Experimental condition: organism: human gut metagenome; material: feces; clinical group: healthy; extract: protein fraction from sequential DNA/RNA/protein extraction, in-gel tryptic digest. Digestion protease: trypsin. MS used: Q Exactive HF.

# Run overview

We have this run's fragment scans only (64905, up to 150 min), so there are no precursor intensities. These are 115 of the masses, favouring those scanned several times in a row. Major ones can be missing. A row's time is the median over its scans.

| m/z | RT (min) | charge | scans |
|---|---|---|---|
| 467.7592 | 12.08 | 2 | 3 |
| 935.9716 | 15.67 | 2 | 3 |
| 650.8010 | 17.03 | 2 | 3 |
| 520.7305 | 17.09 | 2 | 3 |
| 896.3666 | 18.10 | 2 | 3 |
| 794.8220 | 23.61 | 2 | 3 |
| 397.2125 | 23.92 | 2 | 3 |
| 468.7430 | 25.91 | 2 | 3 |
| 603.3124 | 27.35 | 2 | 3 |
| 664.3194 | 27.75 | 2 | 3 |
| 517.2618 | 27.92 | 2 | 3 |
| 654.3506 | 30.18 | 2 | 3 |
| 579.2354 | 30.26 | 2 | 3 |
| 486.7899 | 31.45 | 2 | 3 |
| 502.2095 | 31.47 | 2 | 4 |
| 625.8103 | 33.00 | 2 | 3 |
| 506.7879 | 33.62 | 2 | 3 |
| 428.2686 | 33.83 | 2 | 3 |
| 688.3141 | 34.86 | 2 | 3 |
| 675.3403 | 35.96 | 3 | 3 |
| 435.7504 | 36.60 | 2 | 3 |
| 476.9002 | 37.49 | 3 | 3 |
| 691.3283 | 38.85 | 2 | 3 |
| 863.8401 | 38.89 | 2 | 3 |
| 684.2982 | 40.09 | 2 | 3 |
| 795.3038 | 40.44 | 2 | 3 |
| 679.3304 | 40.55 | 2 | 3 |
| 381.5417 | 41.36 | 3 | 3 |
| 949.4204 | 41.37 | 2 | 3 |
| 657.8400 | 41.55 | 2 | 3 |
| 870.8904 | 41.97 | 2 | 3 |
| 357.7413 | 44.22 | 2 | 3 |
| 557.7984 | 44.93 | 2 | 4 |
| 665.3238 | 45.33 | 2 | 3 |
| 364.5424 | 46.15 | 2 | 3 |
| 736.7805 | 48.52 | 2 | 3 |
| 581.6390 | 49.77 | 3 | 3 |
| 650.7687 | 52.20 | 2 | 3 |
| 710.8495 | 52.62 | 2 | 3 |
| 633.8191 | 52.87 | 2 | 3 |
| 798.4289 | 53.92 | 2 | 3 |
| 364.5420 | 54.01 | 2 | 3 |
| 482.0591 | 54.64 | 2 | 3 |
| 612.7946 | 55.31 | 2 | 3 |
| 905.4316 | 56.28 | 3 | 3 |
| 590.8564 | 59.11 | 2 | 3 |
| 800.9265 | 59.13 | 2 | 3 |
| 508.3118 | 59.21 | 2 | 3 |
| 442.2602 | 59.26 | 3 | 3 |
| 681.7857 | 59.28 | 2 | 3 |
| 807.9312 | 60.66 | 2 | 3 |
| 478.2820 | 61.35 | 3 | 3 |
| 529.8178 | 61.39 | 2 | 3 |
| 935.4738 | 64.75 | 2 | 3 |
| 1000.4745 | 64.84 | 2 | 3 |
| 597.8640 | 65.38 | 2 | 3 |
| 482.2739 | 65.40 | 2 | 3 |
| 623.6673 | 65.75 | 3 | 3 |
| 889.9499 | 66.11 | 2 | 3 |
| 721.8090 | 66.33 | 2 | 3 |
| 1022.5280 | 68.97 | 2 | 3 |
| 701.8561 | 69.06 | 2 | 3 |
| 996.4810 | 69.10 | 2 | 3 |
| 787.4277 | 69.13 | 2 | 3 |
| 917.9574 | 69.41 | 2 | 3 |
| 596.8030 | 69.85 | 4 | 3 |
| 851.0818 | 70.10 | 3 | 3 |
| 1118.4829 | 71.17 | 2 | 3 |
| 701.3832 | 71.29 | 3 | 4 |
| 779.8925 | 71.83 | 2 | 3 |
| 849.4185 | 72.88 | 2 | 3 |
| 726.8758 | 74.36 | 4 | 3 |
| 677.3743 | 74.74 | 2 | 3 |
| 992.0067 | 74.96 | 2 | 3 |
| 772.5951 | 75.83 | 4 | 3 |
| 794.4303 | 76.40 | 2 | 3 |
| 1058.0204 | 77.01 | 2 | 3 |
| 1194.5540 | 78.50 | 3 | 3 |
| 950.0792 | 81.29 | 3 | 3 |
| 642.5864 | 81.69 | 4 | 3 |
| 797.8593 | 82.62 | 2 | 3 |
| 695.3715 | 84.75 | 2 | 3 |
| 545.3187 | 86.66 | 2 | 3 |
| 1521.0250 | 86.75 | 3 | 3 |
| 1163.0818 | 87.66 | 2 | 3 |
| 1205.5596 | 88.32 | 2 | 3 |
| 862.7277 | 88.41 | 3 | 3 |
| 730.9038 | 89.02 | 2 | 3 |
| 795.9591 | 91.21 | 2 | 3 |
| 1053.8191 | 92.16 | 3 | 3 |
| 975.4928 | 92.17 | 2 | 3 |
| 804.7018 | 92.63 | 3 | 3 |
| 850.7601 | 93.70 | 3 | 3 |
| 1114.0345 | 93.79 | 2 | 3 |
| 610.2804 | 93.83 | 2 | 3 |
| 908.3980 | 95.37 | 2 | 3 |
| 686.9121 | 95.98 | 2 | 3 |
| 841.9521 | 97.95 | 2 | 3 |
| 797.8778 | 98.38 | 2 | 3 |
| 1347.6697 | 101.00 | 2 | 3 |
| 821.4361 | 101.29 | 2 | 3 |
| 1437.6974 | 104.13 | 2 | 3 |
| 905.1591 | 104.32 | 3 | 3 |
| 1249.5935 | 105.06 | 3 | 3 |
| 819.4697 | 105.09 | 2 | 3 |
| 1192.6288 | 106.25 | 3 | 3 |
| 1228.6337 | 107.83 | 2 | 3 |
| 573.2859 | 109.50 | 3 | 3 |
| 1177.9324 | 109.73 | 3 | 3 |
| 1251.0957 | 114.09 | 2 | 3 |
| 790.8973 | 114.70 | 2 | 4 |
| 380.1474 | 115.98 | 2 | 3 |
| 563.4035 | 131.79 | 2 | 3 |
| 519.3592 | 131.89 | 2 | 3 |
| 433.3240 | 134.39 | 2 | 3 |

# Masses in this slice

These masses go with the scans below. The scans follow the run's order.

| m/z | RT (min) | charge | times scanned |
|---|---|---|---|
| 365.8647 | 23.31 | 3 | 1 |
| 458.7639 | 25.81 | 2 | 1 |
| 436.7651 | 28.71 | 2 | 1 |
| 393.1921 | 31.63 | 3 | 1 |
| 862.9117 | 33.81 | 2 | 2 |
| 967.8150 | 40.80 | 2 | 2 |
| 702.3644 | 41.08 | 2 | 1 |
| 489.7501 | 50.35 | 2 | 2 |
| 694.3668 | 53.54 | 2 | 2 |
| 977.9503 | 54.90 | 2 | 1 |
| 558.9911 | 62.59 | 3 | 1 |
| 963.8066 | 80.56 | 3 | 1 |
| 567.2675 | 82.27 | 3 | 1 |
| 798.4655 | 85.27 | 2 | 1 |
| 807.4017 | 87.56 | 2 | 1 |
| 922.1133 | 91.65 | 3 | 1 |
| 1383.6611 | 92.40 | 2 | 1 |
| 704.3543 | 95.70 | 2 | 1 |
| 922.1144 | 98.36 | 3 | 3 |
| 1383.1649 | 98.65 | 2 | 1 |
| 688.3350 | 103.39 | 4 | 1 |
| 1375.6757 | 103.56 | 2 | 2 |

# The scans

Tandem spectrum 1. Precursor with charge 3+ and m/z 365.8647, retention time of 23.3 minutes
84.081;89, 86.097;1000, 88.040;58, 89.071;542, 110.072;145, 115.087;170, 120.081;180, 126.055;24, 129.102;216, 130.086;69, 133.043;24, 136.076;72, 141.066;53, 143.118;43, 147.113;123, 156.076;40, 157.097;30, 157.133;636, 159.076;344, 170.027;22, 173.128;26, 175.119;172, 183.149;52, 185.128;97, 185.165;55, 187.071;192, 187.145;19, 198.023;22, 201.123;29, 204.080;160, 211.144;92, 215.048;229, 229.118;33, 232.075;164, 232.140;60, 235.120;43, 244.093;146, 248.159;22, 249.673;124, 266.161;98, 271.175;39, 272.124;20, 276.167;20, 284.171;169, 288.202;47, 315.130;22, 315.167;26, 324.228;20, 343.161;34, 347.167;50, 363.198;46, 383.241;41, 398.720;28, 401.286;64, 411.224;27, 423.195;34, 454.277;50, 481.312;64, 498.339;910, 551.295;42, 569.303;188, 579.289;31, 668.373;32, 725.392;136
Likeliest peptide: AIDAGVDAVHK (0.99)
Peaks accounted for: y1 = 147.113, y2 = 284.171, y3 = 383.241, y4 = 454.277, y5 = 569.303, y6 = 668.373, y7 = 725.392, y7(2+) = 363.198, y8(2+) = 398.720, b2 = 185.128, y1-H2O = 129.102, y1-NH3 = 130.086, y2-H2O = 266.161, y5-H2O = 551.295, a2 = 157.133, DAG internal = 244.093, GVD internal = 272.124, DAGV internal = 343.161, DAVH internal = 423.195, immonium K-NH3 = 84.081, immonium L/I = 86.097, immonium D = 88.040, immonium H = 110.072

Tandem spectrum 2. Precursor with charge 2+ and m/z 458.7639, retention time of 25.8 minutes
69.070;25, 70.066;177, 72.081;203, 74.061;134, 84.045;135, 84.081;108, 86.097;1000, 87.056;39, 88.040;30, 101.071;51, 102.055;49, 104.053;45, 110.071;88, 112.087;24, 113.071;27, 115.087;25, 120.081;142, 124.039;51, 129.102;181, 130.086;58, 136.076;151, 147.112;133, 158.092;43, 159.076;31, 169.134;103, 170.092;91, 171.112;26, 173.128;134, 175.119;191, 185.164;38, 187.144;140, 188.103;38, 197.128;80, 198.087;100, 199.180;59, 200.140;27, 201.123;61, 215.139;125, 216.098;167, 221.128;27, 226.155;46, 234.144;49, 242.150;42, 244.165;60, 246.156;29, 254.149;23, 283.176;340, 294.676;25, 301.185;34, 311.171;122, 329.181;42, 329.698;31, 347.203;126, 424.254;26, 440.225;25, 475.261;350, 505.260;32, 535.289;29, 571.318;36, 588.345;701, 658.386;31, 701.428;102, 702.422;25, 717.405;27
Likeliest peptide: GGTILQTAR (0.99)
Peaks accounted for: y1 = 175.119, y2 = 246.156, y3 = 347.203, y4 = 475.261, y5 = 588.345, y5(2+) = 294.676, y6 = 701.428, b3 = 216.098, b4 = 329.181, y1-NH3 = 158.092, y5-NH3 = 571.318, b3-H2O = 198.087, b4-H2O = 311.171, b5-H2O = 424.254, a2 = 87.056, a3 = 188.103, a4 = 301.185, GT internal = 159.076, TI-CO internal = 187.144, TI-H2O internal = 197.128, TI internal = 215.139, LQ internal = 242.150, immonium T = 74.061, immonium Q-NH3 = 84.045, immonium L/I = 86.097, immonium Q = 101.071, immonium R-NH3 = 112.087

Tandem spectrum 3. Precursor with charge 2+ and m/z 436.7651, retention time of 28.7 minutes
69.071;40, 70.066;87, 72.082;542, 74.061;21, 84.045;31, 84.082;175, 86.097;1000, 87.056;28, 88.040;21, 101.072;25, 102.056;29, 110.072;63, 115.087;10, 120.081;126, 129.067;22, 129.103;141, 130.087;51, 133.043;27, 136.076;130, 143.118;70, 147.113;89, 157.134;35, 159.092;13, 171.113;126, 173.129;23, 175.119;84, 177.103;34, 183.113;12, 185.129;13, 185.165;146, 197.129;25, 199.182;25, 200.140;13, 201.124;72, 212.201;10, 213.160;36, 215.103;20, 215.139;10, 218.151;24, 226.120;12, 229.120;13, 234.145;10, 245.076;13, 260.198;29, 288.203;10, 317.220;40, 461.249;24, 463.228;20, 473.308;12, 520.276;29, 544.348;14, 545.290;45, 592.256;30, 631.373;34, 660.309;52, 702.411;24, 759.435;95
Likeliest peptide: IGASAGVGLK (0.99)
Peaks accounted for: y1 = 147.113, y2 = 260.198, y3 = 317.220, y5 = 473.308, y6 = 544.348, y7 = 631.373, y8 = 702.411, y9 = 759.435, b2 = 171.113, y1-H2O = 129.103, y1-NH3 = 130.087, a2 = 143.118, GA-CO internal = 101.072, GA internal = 129.067, immonium V = 72.082, immonium K-NH3 = 84.082, immonium L/I = 86.097

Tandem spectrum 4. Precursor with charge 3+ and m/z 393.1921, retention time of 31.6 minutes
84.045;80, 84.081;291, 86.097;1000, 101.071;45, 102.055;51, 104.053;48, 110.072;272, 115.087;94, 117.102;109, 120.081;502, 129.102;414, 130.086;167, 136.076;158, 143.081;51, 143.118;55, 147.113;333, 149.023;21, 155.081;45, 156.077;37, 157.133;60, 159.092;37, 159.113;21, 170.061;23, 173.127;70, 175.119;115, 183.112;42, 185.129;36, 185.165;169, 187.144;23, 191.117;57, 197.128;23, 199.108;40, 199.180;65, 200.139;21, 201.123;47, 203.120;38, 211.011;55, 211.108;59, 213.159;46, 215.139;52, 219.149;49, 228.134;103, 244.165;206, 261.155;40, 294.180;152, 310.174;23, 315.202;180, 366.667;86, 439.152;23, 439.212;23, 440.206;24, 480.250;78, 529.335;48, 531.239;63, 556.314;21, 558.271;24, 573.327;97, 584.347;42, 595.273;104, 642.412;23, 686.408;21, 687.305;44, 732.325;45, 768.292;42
Likeliest peptide: VQAFHN[+0.9840]GEFK (0.99)
Peaks accounted for: y1 = 147.113, y2 = 294.180, y4 = 480.250, y5 = 595.273, y6 = 732.325, y6(2+) = 366.667, y7(2+) = 440.206, b2 = 228.134, y1-H2O = 129.102, y1-NH3 = 130.086, y9-NH3(2+) = 531.239, b2-NH3 = 211.108, a2 = 200.139, immonium E-H2O = 84.045, immonium K-NH3 = 84.081, immonium Q = 101.071, immonium E = 102.055, immonium H = 110.072, immonium F = 120.081

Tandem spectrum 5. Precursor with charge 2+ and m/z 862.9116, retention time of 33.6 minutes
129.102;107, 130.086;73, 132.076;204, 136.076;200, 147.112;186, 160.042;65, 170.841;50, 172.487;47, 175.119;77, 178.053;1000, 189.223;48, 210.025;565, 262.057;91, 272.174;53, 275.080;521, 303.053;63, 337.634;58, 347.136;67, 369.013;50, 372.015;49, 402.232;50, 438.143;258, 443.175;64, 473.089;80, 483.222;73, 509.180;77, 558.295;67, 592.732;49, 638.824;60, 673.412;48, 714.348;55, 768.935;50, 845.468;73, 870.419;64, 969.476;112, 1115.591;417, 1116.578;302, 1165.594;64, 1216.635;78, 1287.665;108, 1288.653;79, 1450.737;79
Likeliest peptide: NC[+57.0215]YATPTEDKADLVK (0.90)
Peaks accounted for: y1 = 147.112, y10 = 1115.591, y10(2+) = 558.295, y11 = 1216.635, y12 = 1287.665, y13 = 1450.737, b2 = 275.080, b3 = 438.143, b4 = 509.180, y1-H2O = 129.102, y1-NH3 = 130.086, PTED internal = 443.175, immonium Y = 136.076

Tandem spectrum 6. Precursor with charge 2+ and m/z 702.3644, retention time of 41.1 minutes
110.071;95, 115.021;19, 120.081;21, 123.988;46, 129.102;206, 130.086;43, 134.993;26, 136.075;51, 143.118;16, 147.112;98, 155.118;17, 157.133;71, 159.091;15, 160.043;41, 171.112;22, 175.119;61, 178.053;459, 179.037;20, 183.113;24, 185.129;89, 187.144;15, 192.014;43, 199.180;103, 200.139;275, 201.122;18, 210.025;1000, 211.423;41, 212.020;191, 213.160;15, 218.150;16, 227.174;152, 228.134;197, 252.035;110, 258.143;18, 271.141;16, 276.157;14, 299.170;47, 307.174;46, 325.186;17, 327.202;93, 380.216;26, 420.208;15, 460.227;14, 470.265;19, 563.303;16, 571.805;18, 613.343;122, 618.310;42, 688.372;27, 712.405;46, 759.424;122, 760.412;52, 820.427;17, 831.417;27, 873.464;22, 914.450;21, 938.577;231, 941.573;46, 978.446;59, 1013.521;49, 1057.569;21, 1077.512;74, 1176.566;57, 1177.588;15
Likeliest peptide: NLVVM[+15.9949]NVNEVEK (0.99)
Peaks accounted for: y1 = 147.112, y2 = 276.157, y5 = 618.310, y7 = 831.417, y8 = 978.446, y9 = 1077.512, b2 = 228.134, b3 = 327.202, y1-H2O = 129.102, y1-NH3 = 130.086, y2-H2O = 258.143, y8-CH4SO = 914.450, y9-CH4SO = 1013.521, a2 = 200.139

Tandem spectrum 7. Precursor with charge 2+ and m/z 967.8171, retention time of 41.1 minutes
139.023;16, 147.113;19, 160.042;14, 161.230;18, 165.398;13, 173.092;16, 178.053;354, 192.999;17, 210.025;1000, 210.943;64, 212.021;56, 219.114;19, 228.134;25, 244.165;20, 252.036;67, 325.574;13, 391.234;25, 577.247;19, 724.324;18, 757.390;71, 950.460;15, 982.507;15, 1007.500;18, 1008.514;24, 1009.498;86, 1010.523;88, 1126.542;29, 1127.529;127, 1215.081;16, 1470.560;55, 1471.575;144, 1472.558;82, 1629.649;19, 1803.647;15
Likeliest peptide: none found

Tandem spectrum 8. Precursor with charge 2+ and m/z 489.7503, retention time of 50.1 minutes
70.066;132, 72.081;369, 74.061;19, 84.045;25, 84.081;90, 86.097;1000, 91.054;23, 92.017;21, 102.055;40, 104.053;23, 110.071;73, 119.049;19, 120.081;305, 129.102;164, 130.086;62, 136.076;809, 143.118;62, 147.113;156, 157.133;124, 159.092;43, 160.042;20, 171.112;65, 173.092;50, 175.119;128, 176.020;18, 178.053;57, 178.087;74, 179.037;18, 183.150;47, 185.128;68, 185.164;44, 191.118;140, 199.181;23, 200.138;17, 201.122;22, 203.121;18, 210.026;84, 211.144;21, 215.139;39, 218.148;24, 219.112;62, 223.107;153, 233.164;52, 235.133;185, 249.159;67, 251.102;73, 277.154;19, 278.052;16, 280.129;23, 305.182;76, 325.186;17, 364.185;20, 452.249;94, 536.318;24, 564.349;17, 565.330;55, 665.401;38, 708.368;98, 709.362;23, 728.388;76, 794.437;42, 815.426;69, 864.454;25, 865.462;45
Likeliest peptide: YSYLFSAK (0.99)
Peaks accounted for: y1 = 147.113, y2 = 218.148, y3 = 305.182, y4 = 452.249, y5 = 565.330, y6 = 728.388, y7 = 815.426, b2 = 251.102, y1-H2O = 129.102, y1-NH3 = 130.086, y2-H2O = 200.138, y2-NH3 = 201.122, a2 = 223.107, YL-CO internal = 249.159, YL internal = 277.154, SYL internal = 364.185, immonium K-NH3 = 84.081, immonium L/I = 86.097, immonium F = 120.081, immonium Y = 136.076

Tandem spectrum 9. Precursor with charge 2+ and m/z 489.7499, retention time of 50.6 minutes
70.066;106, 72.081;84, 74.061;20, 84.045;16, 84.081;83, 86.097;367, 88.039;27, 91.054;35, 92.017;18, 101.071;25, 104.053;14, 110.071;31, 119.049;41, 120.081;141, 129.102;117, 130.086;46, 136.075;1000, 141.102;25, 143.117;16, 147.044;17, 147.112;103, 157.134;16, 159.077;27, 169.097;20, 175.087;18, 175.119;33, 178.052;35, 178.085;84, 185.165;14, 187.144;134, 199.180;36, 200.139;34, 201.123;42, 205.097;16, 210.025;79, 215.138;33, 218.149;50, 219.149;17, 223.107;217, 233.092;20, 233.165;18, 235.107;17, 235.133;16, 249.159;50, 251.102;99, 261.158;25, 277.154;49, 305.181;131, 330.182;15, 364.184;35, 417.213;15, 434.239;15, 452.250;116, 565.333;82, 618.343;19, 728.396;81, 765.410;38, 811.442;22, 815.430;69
Same precursor as scan 8. The peaks in common include scan 8's b2, y1, y2, y3, y4, y5, y6 and y7.
Likeliest peptide: YSYLFSAK (0.99)
Peaks accounted for: y1 = 147.112, y2 = 218.149, y3 = 305.181, y4 = 452.250, y5 = 565.333, y6 = 728.396, y7 = 815.430, b2 = 251.102, y1-H2O = 129.102, y1-NH3 = 130.086, y2-H2O = 200.139, y2-NH3 = 201.123, y4-H2O = 434.239, b2-H2O = 233.092, a2 = 223.107, SA internal = 159.077, LF-CO internal = 233.165, FS internal = 235.107, YL-CO internal = 249.159, LF internal = 261.158, YL internal = 277.154, SYL internal = 364.184, immonium K-NH3 = 84.081, immonium L/I = 86.097, immonium F = 120.081, immonium Y = 136.075

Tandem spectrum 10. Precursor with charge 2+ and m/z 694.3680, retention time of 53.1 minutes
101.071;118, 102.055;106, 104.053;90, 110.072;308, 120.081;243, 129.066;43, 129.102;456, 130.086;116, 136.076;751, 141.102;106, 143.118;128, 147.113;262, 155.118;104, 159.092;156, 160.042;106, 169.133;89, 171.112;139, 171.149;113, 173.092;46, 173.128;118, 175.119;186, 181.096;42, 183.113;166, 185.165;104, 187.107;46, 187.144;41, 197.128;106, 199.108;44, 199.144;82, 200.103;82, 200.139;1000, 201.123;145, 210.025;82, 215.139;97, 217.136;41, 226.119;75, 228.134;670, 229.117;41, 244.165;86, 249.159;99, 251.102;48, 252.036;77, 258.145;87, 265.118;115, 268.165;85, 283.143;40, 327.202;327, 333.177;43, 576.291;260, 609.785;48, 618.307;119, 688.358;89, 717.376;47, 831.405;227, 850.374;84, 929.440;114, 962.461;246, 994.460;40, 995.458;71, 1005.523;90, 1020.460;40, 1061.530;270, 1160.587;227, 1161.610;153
Against scan 6, this peptide measures about 15.99 Da lighter. Shared peaks include scan 6's b2, b3, y1 and y5. Moved by the same mass: that scan's y8 to 962.461, y9 to 1061.530.
Likeliest peptide: NLVVMNVNEVEK (0.99)
Peaks accounted for: y1 = 147.113, y5 = 618.307, y6 = 717.376, y8 = 962.461, y9 = 1061.530, y10 = 1160.587, b2 = 228.134, b3 = 327.202, y1-H2O = 129.102, y1-NH3 = 130.086, y2-H2O = 258.145, a2 = 200.139, immonium E = 102.055, immonium M = 104.053

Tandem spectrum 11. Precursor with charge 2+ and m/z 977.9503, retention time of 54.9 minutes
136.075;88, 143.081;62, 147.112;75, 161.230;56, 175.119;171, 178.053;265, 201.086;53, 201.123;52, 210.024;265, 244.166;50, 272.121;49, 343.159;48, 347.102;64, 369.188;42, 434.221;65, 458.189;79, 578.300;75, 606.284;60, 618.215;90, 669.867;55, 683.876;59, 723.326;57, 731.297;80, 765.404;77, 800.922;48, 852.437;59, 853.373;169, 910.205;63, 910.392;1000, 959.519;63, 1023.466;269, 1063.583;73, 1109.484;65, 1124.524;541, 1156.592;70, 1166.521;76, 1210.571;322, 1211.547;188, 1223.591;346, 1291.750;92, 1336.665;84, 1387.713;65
Likeliest peptide: AAEADC[+57.0215]IVTIGGGSSMDTAK picked at isotope +1 (0.99)
Peaks accounted for: y1 = 147.112, y4 = 434.221, y9 = 853.373, y10 = 910.392, y11 = 1023.466, y12 = 1124.524, y13 = 1223.591, y14 = 1336.665, b2 = 143.081, b3 = 272.121, b4 = 343.159, b5 = 458.189, b6 = 618.215, b7 = 731.297, y2-NH3 = 201.123, AE internal = 201.086, ADC[+57.0215] internal = 347.102

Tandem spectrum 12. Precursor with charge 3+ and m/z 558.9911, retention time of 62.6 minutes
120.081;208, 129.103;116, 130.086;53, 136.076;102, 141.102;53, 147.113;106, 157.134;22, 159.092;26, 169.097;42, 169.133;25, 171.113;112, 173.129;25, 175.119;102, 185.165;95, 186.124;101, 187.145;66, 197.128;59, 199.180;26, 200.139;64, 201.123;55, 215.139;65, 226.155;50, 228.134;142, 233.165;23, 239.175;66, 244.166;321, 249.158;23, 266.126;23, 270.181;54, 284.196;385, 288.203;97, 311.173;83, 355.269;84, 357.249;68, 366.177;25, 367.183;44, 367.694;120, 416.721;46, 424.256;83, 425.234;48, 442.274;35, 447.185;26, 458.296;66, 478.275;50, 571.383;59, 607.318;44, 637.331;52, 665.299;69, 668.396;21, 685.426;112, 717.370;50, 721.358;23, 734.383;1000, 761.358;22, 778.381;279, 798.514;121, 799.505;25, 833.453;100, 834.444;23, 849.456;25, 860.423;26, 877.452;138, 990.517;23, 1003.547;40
Likeliest peptide: IGAHVENGVLNITLPK (0.99)
Peaks accounted for: y1 = 147.113, y2 = 244.166, y3 = 357.249, y4 = 458.296, y5 = 571.383, y6 = 685.426, y7 = 798.514, b2 = 171.113, b5 = 478.275, b6 = 607.318, b7 = 721.358, b8 = 778.381, b9 = 877.452, y1-H2O = 129.103, y1-NH3 = 130.086, y2-H2O = 226.155, y6-NH3 = 668.396, b8-NH3 = 761.358, b9-NH3 = 860.423, a9 = 849.456, GAH internal = 266.126, GVL internal = 270.181, HVE internal = 366.177

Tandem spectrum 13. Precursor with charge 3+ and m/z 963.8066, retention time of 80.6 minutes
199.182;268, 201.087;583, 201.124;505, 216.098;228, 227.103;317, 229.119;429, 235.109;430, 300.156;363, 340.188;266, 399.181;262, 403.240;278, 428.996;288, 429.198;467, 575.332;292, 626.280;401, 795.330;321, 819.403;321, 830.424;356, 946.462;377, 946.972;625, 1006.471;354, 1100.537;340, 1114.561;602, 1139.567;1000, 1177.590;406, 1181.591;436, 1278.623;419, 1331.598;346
Likeliest peptide: unassigned

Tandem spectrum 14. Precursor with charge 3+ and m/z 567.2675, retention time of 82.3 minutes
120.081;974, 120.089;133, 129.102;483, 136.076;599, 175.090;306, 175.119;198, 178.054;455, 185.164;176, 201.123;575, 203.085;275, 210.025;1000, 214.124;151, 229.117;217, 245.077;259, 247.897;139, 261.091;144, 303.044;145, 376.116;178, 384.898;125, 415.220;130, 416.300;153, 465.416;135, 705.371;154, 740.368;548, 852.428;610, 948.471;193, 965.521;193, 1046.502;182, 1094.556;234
Likeliest peptide: MDEMVELFC[+57.0215]ELRK (0.98)
Peaks accounted for: y3 = 416.300, y5 = 705.371, y6 = 852.428, y7 = 965.521, y8 = 1094.556, b3 = 376.116, y1-H2O = 129.102, immonium F = 120.081

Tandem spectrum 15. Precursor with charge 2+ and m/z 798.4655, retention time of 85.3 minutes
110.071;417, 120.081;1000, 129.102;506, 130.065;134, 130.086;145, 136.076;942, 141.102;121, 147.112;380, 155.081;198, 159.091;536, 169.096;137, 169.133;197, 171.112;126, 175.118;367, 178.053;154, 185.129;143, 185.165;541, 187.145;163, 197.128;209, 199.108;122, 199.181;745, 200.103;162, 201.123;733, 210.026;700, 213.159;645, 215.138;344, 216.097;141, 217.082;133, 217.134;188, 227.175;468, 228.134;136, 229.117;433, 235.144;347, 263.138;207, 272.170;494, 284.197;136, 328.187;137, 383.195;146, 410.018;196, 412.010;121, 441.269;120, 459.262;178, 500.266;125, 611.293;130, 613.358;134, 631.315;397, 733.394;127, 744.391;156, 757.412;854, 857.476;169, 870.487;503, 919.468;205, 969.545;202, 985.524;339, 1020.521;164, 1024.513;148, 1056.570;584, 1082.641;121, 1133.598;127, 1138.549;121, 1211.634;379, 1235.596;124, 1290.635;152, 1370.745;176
Likeliest peptide: LVVEVAQLIGDNVAR (0.90)
Peaks accounted for: y1 = 175.118, y4 = 459.262, y6 = 631.315, y7 = 744.391, y8 = 857.476, y9 = 985.524, y10 = 1056.570, b2 = 213.159, b4 = 441.269, y14-NH3(2+) = 733.394, a2 = 185.165

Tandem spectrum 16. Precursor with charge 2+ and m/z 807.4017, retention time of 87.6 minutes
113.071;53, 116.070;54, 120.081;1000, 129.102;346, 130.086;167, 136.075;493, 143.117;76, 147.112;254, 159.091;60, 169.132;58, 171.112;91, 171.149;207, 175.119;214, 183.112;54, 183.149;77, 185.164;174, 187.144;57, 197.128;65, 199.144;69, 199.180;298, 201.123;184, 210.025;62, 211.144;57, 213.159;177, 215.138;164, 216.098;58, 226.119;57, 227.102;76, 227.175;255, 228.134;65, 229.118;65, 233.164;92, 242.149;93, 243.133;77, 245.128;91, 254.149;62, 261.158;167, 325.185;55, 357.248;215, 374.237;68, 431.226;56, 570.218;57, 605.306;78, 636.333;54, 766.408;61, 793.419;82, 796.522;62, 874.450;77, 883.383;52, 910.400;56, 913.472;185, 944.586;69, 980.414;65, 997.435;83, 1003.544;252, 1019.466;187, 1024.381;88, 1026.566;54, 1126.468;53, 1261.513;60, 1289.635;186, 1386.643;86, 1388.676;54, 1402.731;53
Likeliest peptide: IIFLENYDMDLAR picked at isotope +1 (0.80) or something else (0.20)
Peaks accounted for: y1 = 175.119, y5 = 605.306, y7 = 883.383, y8 = 997.435, y9 = 1126.468, y11 = 1386.643, b2 = 227.175, b3 = 374.237, y8-NH3 = 980.414, a2 = 199.180, immonium F = 120.081, immonium Y = 136.075

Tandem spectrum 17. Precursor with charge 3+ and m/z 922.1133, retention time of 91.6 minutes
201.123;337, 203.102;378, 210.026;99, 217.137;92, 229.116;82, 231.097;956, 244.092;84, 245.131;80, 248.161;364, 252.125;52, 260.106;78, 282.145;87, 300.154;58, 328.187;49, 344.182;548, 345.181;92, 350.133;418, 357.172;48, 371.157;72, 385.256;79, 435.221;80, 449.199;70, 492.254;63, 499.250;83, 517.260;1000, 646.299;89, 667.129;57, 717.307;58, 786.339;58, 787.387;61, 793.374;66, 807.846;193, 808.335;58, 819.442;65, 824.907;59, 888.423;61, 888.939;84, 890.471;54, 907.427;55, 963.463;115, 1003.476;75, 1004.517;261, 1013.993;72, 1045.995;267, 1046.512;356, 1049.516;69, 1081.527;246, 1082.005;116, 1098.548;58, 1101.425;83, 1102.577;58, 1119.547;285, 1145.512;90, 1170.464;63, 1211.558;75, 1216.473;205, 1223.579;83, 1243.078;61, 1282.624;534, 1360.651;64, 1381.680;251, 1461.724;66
Likeliest peptide: TELMQASLDQSVTHLM[+15.9949]GLFEPGDTK (0.99)
Peaks accounted for: y2 = 248.161, y5 = 517.260, y6 = 646.299, y7 = 793.374, y9 = 963.463, y11 = 1223.579, y12 = 1360.651, y13 = 1461.724, y16(2+) = 888.423, y19(2+) = 1045.995, y20(2+) = 1081.527, b2 = 231.097, b3 = 344.182, y3-H2O = 345.181, y5-H2O = 499.250, y10-CH4SO = 1046.512, y20-CH4SO(2+) = 1049.516, a2 = 203.102, SL internal = 201.123, LM-CO internal = 217.137, LD internal = 229.116, DQ internal = 244.092, LM internal = 245.131, MQ internal = 260.106, PGDT internal = 371.157

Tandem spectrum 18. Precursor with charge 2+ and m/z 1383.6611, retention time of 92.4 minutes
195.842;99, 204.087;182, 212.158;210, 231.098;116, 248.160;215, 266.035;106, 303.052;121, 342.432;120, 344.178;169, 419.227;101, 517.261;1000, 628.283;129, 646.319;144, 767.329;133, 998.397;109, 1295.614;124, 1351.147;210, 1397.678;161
Likeliest peptide: TELMQASLDQSVTHLM[+15.9949]GLFEPGDTK picked at isotope +2 (0.40) or TELM[+15.9949]QASLDQSVTHLMGLFEPGDTK picked at isotope +2 (0.15) or something else (0.45)
The doubt is over which residue is modified.
Peaks accounted for under the best match: y2 = 248.160, y5 = 517.261, b2 = 231.098, b3 = 344.178, y6-H2O = 628.283

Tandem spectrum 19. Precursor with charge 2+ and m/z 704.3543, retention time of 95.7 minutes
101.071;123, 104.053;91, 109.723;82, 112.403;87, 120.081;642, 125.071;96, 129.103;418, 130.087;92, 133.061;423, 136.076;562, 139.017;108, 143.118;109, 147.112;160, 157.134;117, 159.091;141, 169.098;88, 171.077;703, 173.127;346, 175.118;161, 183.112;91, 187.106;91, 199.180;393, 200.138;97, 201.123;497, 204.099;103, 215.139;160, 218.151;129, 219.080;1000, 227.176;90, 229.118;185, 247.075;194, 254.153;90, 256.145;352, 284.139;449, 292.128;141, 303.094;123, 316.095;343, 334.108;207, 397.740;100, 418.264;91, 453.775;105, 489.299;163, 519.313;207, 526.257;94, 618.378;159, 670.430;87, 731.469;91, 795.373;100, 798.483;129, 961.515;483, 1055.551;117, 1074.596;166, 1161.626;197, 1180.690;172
Likeliest peptide: DMSLDDIVTSIAK (0.99)
Peaks accounted for: y1 = 147.112, y2 = 218.151, y4 = 418.264, y5 = 519.313, y6 = 618.378, y7 = 731.469, y9 = 961.515, y10 = 1074.596, y11 = 1161.626, b2 = 247.075, b3 = 334.108, y1-H2O = 129.103, y1-NH3 = 130.087, y2-H2O = 200.138, y2-NH3 = 201.123, b3-H2O = 316.095, a2 = 219.080, immonium M = 104.053

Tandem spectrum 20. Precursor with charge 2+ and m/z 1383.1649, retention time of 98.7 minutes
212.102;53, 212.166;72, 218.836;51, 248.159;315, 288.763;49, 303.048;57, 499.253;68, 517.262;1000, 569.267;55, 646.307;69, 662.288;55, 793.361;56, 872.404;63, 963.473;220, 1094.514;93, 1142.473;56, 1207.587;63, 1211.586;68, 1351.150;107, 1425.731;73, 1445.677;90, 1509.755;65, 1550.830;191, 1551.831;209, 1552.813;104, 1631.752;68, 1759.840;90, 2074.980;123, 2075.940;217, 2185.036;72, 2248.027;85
Likeliest peptide: TELM[+15.9949]QASLDQSVTHLMGLFEPGDTK picked at isotope +1 (0.90)
Peaks accounted for: y2 = 248.159, y5 = 517.262, y6 = 646.307, y7 = 793.361, y9 = 963.473, y10 = 1094.514, y11 = 1207.587, y13 = 1445.677, y16 = 1759.840, y19 = 2074.980, b20 = 2248.027, y5-H2O = 499.253, b8-H2O = 872.404

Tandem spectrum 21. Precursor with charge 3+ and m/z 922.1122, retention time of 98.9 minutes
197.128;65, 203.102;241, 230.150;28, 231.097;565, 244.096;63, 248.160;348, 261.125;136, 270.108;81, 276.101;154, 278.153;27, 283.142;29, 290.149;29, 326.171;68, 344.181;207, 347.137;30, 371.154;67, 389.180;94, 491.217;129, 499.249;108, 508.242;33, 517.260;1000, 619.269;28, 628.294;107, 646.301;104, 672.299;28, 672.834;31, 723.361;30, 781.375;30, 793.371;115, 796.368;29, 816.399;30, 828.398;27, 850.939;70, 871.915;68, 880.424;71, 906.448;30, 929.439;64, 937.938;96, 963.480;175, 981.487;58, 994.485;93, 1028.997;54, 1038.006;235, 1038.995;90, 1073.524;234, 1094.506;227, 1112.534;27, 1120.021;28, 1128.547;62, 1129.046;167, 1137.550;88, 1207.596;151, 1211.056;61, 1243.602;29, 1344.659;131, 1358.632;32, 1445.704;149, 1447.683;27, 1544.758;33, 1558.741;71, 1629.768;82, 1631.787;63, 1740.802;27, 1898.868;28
Same precursor as scan 17, but 7 min later. A modification may sit on another residue here, which would move the fragments between the two sites. Shared peaks include scan 17's b2, b3, y2, y5, y6, y7 and y9.
Likeliest peptide: TELM[+15.9949]QASLDQSVTHLMGLFEPGDTK (0.99)
Peaks accounted for: y2 = 248.160, y5 = 517.260, y6 = 646.301, y7 = 793.371, y8 = 906.448, y9 = 963.480, y10 = 1094.506, y11 = 1207.596, y12 = 1344.659, y12(2+) = 672.834, y13 = 1445.704, y13(2+) = 723.361, y14 = 1544.758, y15 = 1631.787, y15(2+) = 816.399, y16(2+) = 880.424, y17(2+) = 937.938, y18(2+) = 994.485, y19(2+) = 1038.006, y20(2+) = 1073.524, y21(2+) = 1137.550, y22(2+) = 1211.056, b2 = 231.097, b3 = 344.181, b4 = 491.217, b5 = 619.269, y2-H2O = 230.150, y5-H2O = 499.249, y6-H2O = 628.294, y16-NH3(2+) = 871.915, y17-NH3(2+) = 929.439, y19-H2O(2+) = 1028.997, y21-H2O(2+) = 1128.547, y21-NH3(2+) = 1129.046, b3-H2O = 326.171, b6-H2O = 672.299, a2 = 203.102, LM[+15.9949] internal = 261.125, PGD internal = 270.108, M[+15.9949]Q internal = 276.101, M[+15.9949]QA internal = 347.137, PGDT internal = 371.154

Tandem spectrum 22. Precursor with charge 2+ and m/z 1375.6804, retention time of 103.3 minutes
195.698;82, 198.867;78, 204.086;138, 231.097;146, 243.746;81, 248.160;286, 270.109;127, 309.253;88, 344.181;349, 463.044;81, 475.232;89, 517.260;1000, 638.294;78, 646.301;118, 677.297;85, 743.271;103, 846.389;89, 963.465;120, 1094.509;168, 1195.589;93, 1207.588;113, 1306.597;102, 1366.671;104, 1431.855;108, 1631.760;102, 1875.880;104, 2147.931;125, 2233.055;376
Likeliest peptide: TELMQASLDQSVTHLMGLFEPGDTK picked at isotope +2 (0.85) or TELMQASLDQ[+0.9840]SVTHLMGLFEPGDTK picked at isotope +1 (0.05)
The extra dalton could be deamidation or an isotope peak.
Peaks accounted for under the best match: y2 = 248.160, y5 = 517.260, y6 = 646.301, y9 = 963.465, y10 = 1094.509, y11 = 1207.588, b2 = 231.097, b3 = 344.181, PGD internal = 270.109

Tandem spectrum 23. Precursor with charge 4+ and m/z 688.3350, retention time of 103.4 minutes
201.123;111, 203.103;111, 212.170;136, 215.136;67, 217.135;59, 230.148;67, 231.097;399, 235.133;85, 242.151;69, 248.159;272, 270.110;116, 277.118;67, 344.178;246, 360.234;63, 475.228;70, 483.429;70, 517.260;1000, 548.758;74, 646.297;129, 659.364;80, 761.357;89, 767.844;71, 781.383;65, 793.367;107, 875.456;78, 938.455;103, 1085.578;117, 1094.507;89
Likeliest peptide: TELMQASLDQSVTHLMGLFEPGDTK picked at isotope +2 (0.60) or TELMQASLDQ[+0.9840]SVTHLMGLFEPGDTK picked at isotope +1 (0.20) or TELMQ[+0.9840]ASLDQSVTHLMGLFEPGDTK picked at isotope +1 (0.10)
The extra dalton could be deamidation or an isotope peak.
Peaks accounted for under the best match: y2 = 248.159, y5 = 517.260, y6 = 646.297, y7 = 793.367, y10 = 1094.507, b2 = 231.097, b3 = 344.178, b4 = 475.228, b7 = 761.357, y2-H2O = 230.148, a2 = 203.103, SL internal = 201.123, PGD internal = 270.110, FE internal = 277.118

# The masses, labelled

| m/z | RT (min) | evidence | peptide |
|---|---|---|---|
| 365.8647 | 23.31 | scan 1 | AIDAGVDAVHK |
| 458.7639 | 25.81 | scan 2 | GGTILQTAR |
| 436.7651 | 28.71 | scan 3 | IGASAGVGLK |
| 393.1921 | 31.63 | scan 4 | VQAFHN[+0.9840]GEFK |
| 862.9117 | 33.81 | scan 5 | NC[+57.0215]YATPTEDKADLVK |
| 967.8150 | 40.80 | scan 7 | unknown |
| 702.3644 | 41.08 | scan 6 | NLVVM[+15.9949]NVNEVEK |
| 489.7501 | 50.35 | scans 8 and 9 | YSYLFSAK |
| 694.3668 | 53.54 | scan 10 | NLVVMNVNEVEK |
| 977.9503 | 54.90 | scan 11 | AAEADC[+57.0215]IVTIGGGSSMDTAK picked at isotope +1 |
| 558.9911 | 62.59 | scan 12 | IGAHVENGVLNITLPK |
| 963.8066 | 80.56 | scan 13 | unknown |
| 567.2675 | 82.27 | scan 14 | MDEMVELFC[+57.0215]ELRK |
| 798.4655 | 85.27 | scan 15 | LVVEVAQLIGDNVAR |
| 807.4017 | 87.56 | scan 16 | IIFLENYDMDLAR picked at isotope +1 (uncertain) |
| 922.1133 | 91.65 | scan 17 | TELMQASLDQSVTHLM[+15.9949]GLFEPGDTK |
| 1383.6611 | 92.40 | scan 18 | TELMQASLDQSVTHLM[+15.9949]GLFEPGDTK picked at isotope +2 (only a guess) |
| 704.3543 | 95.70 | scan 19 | DMSLDDIVTSIAK |
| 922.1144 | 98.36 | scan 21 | TELM[+15.9949]QASLDQSVTHLMGLFEPGDTK |
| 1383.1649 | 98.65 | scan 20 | TELM[+15.9949]QASLDQSVTHLMGLFEPGDTK picked at isotope +1 |
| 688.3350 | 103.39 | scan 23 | TELMQASLDQSVTHLMGLFEPGDTK picked at isotope +2 (uncertain) |
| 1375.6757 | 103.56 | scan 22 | TELMQASLDQSVTHLMGLFEPGDTK picked at isotope +2 |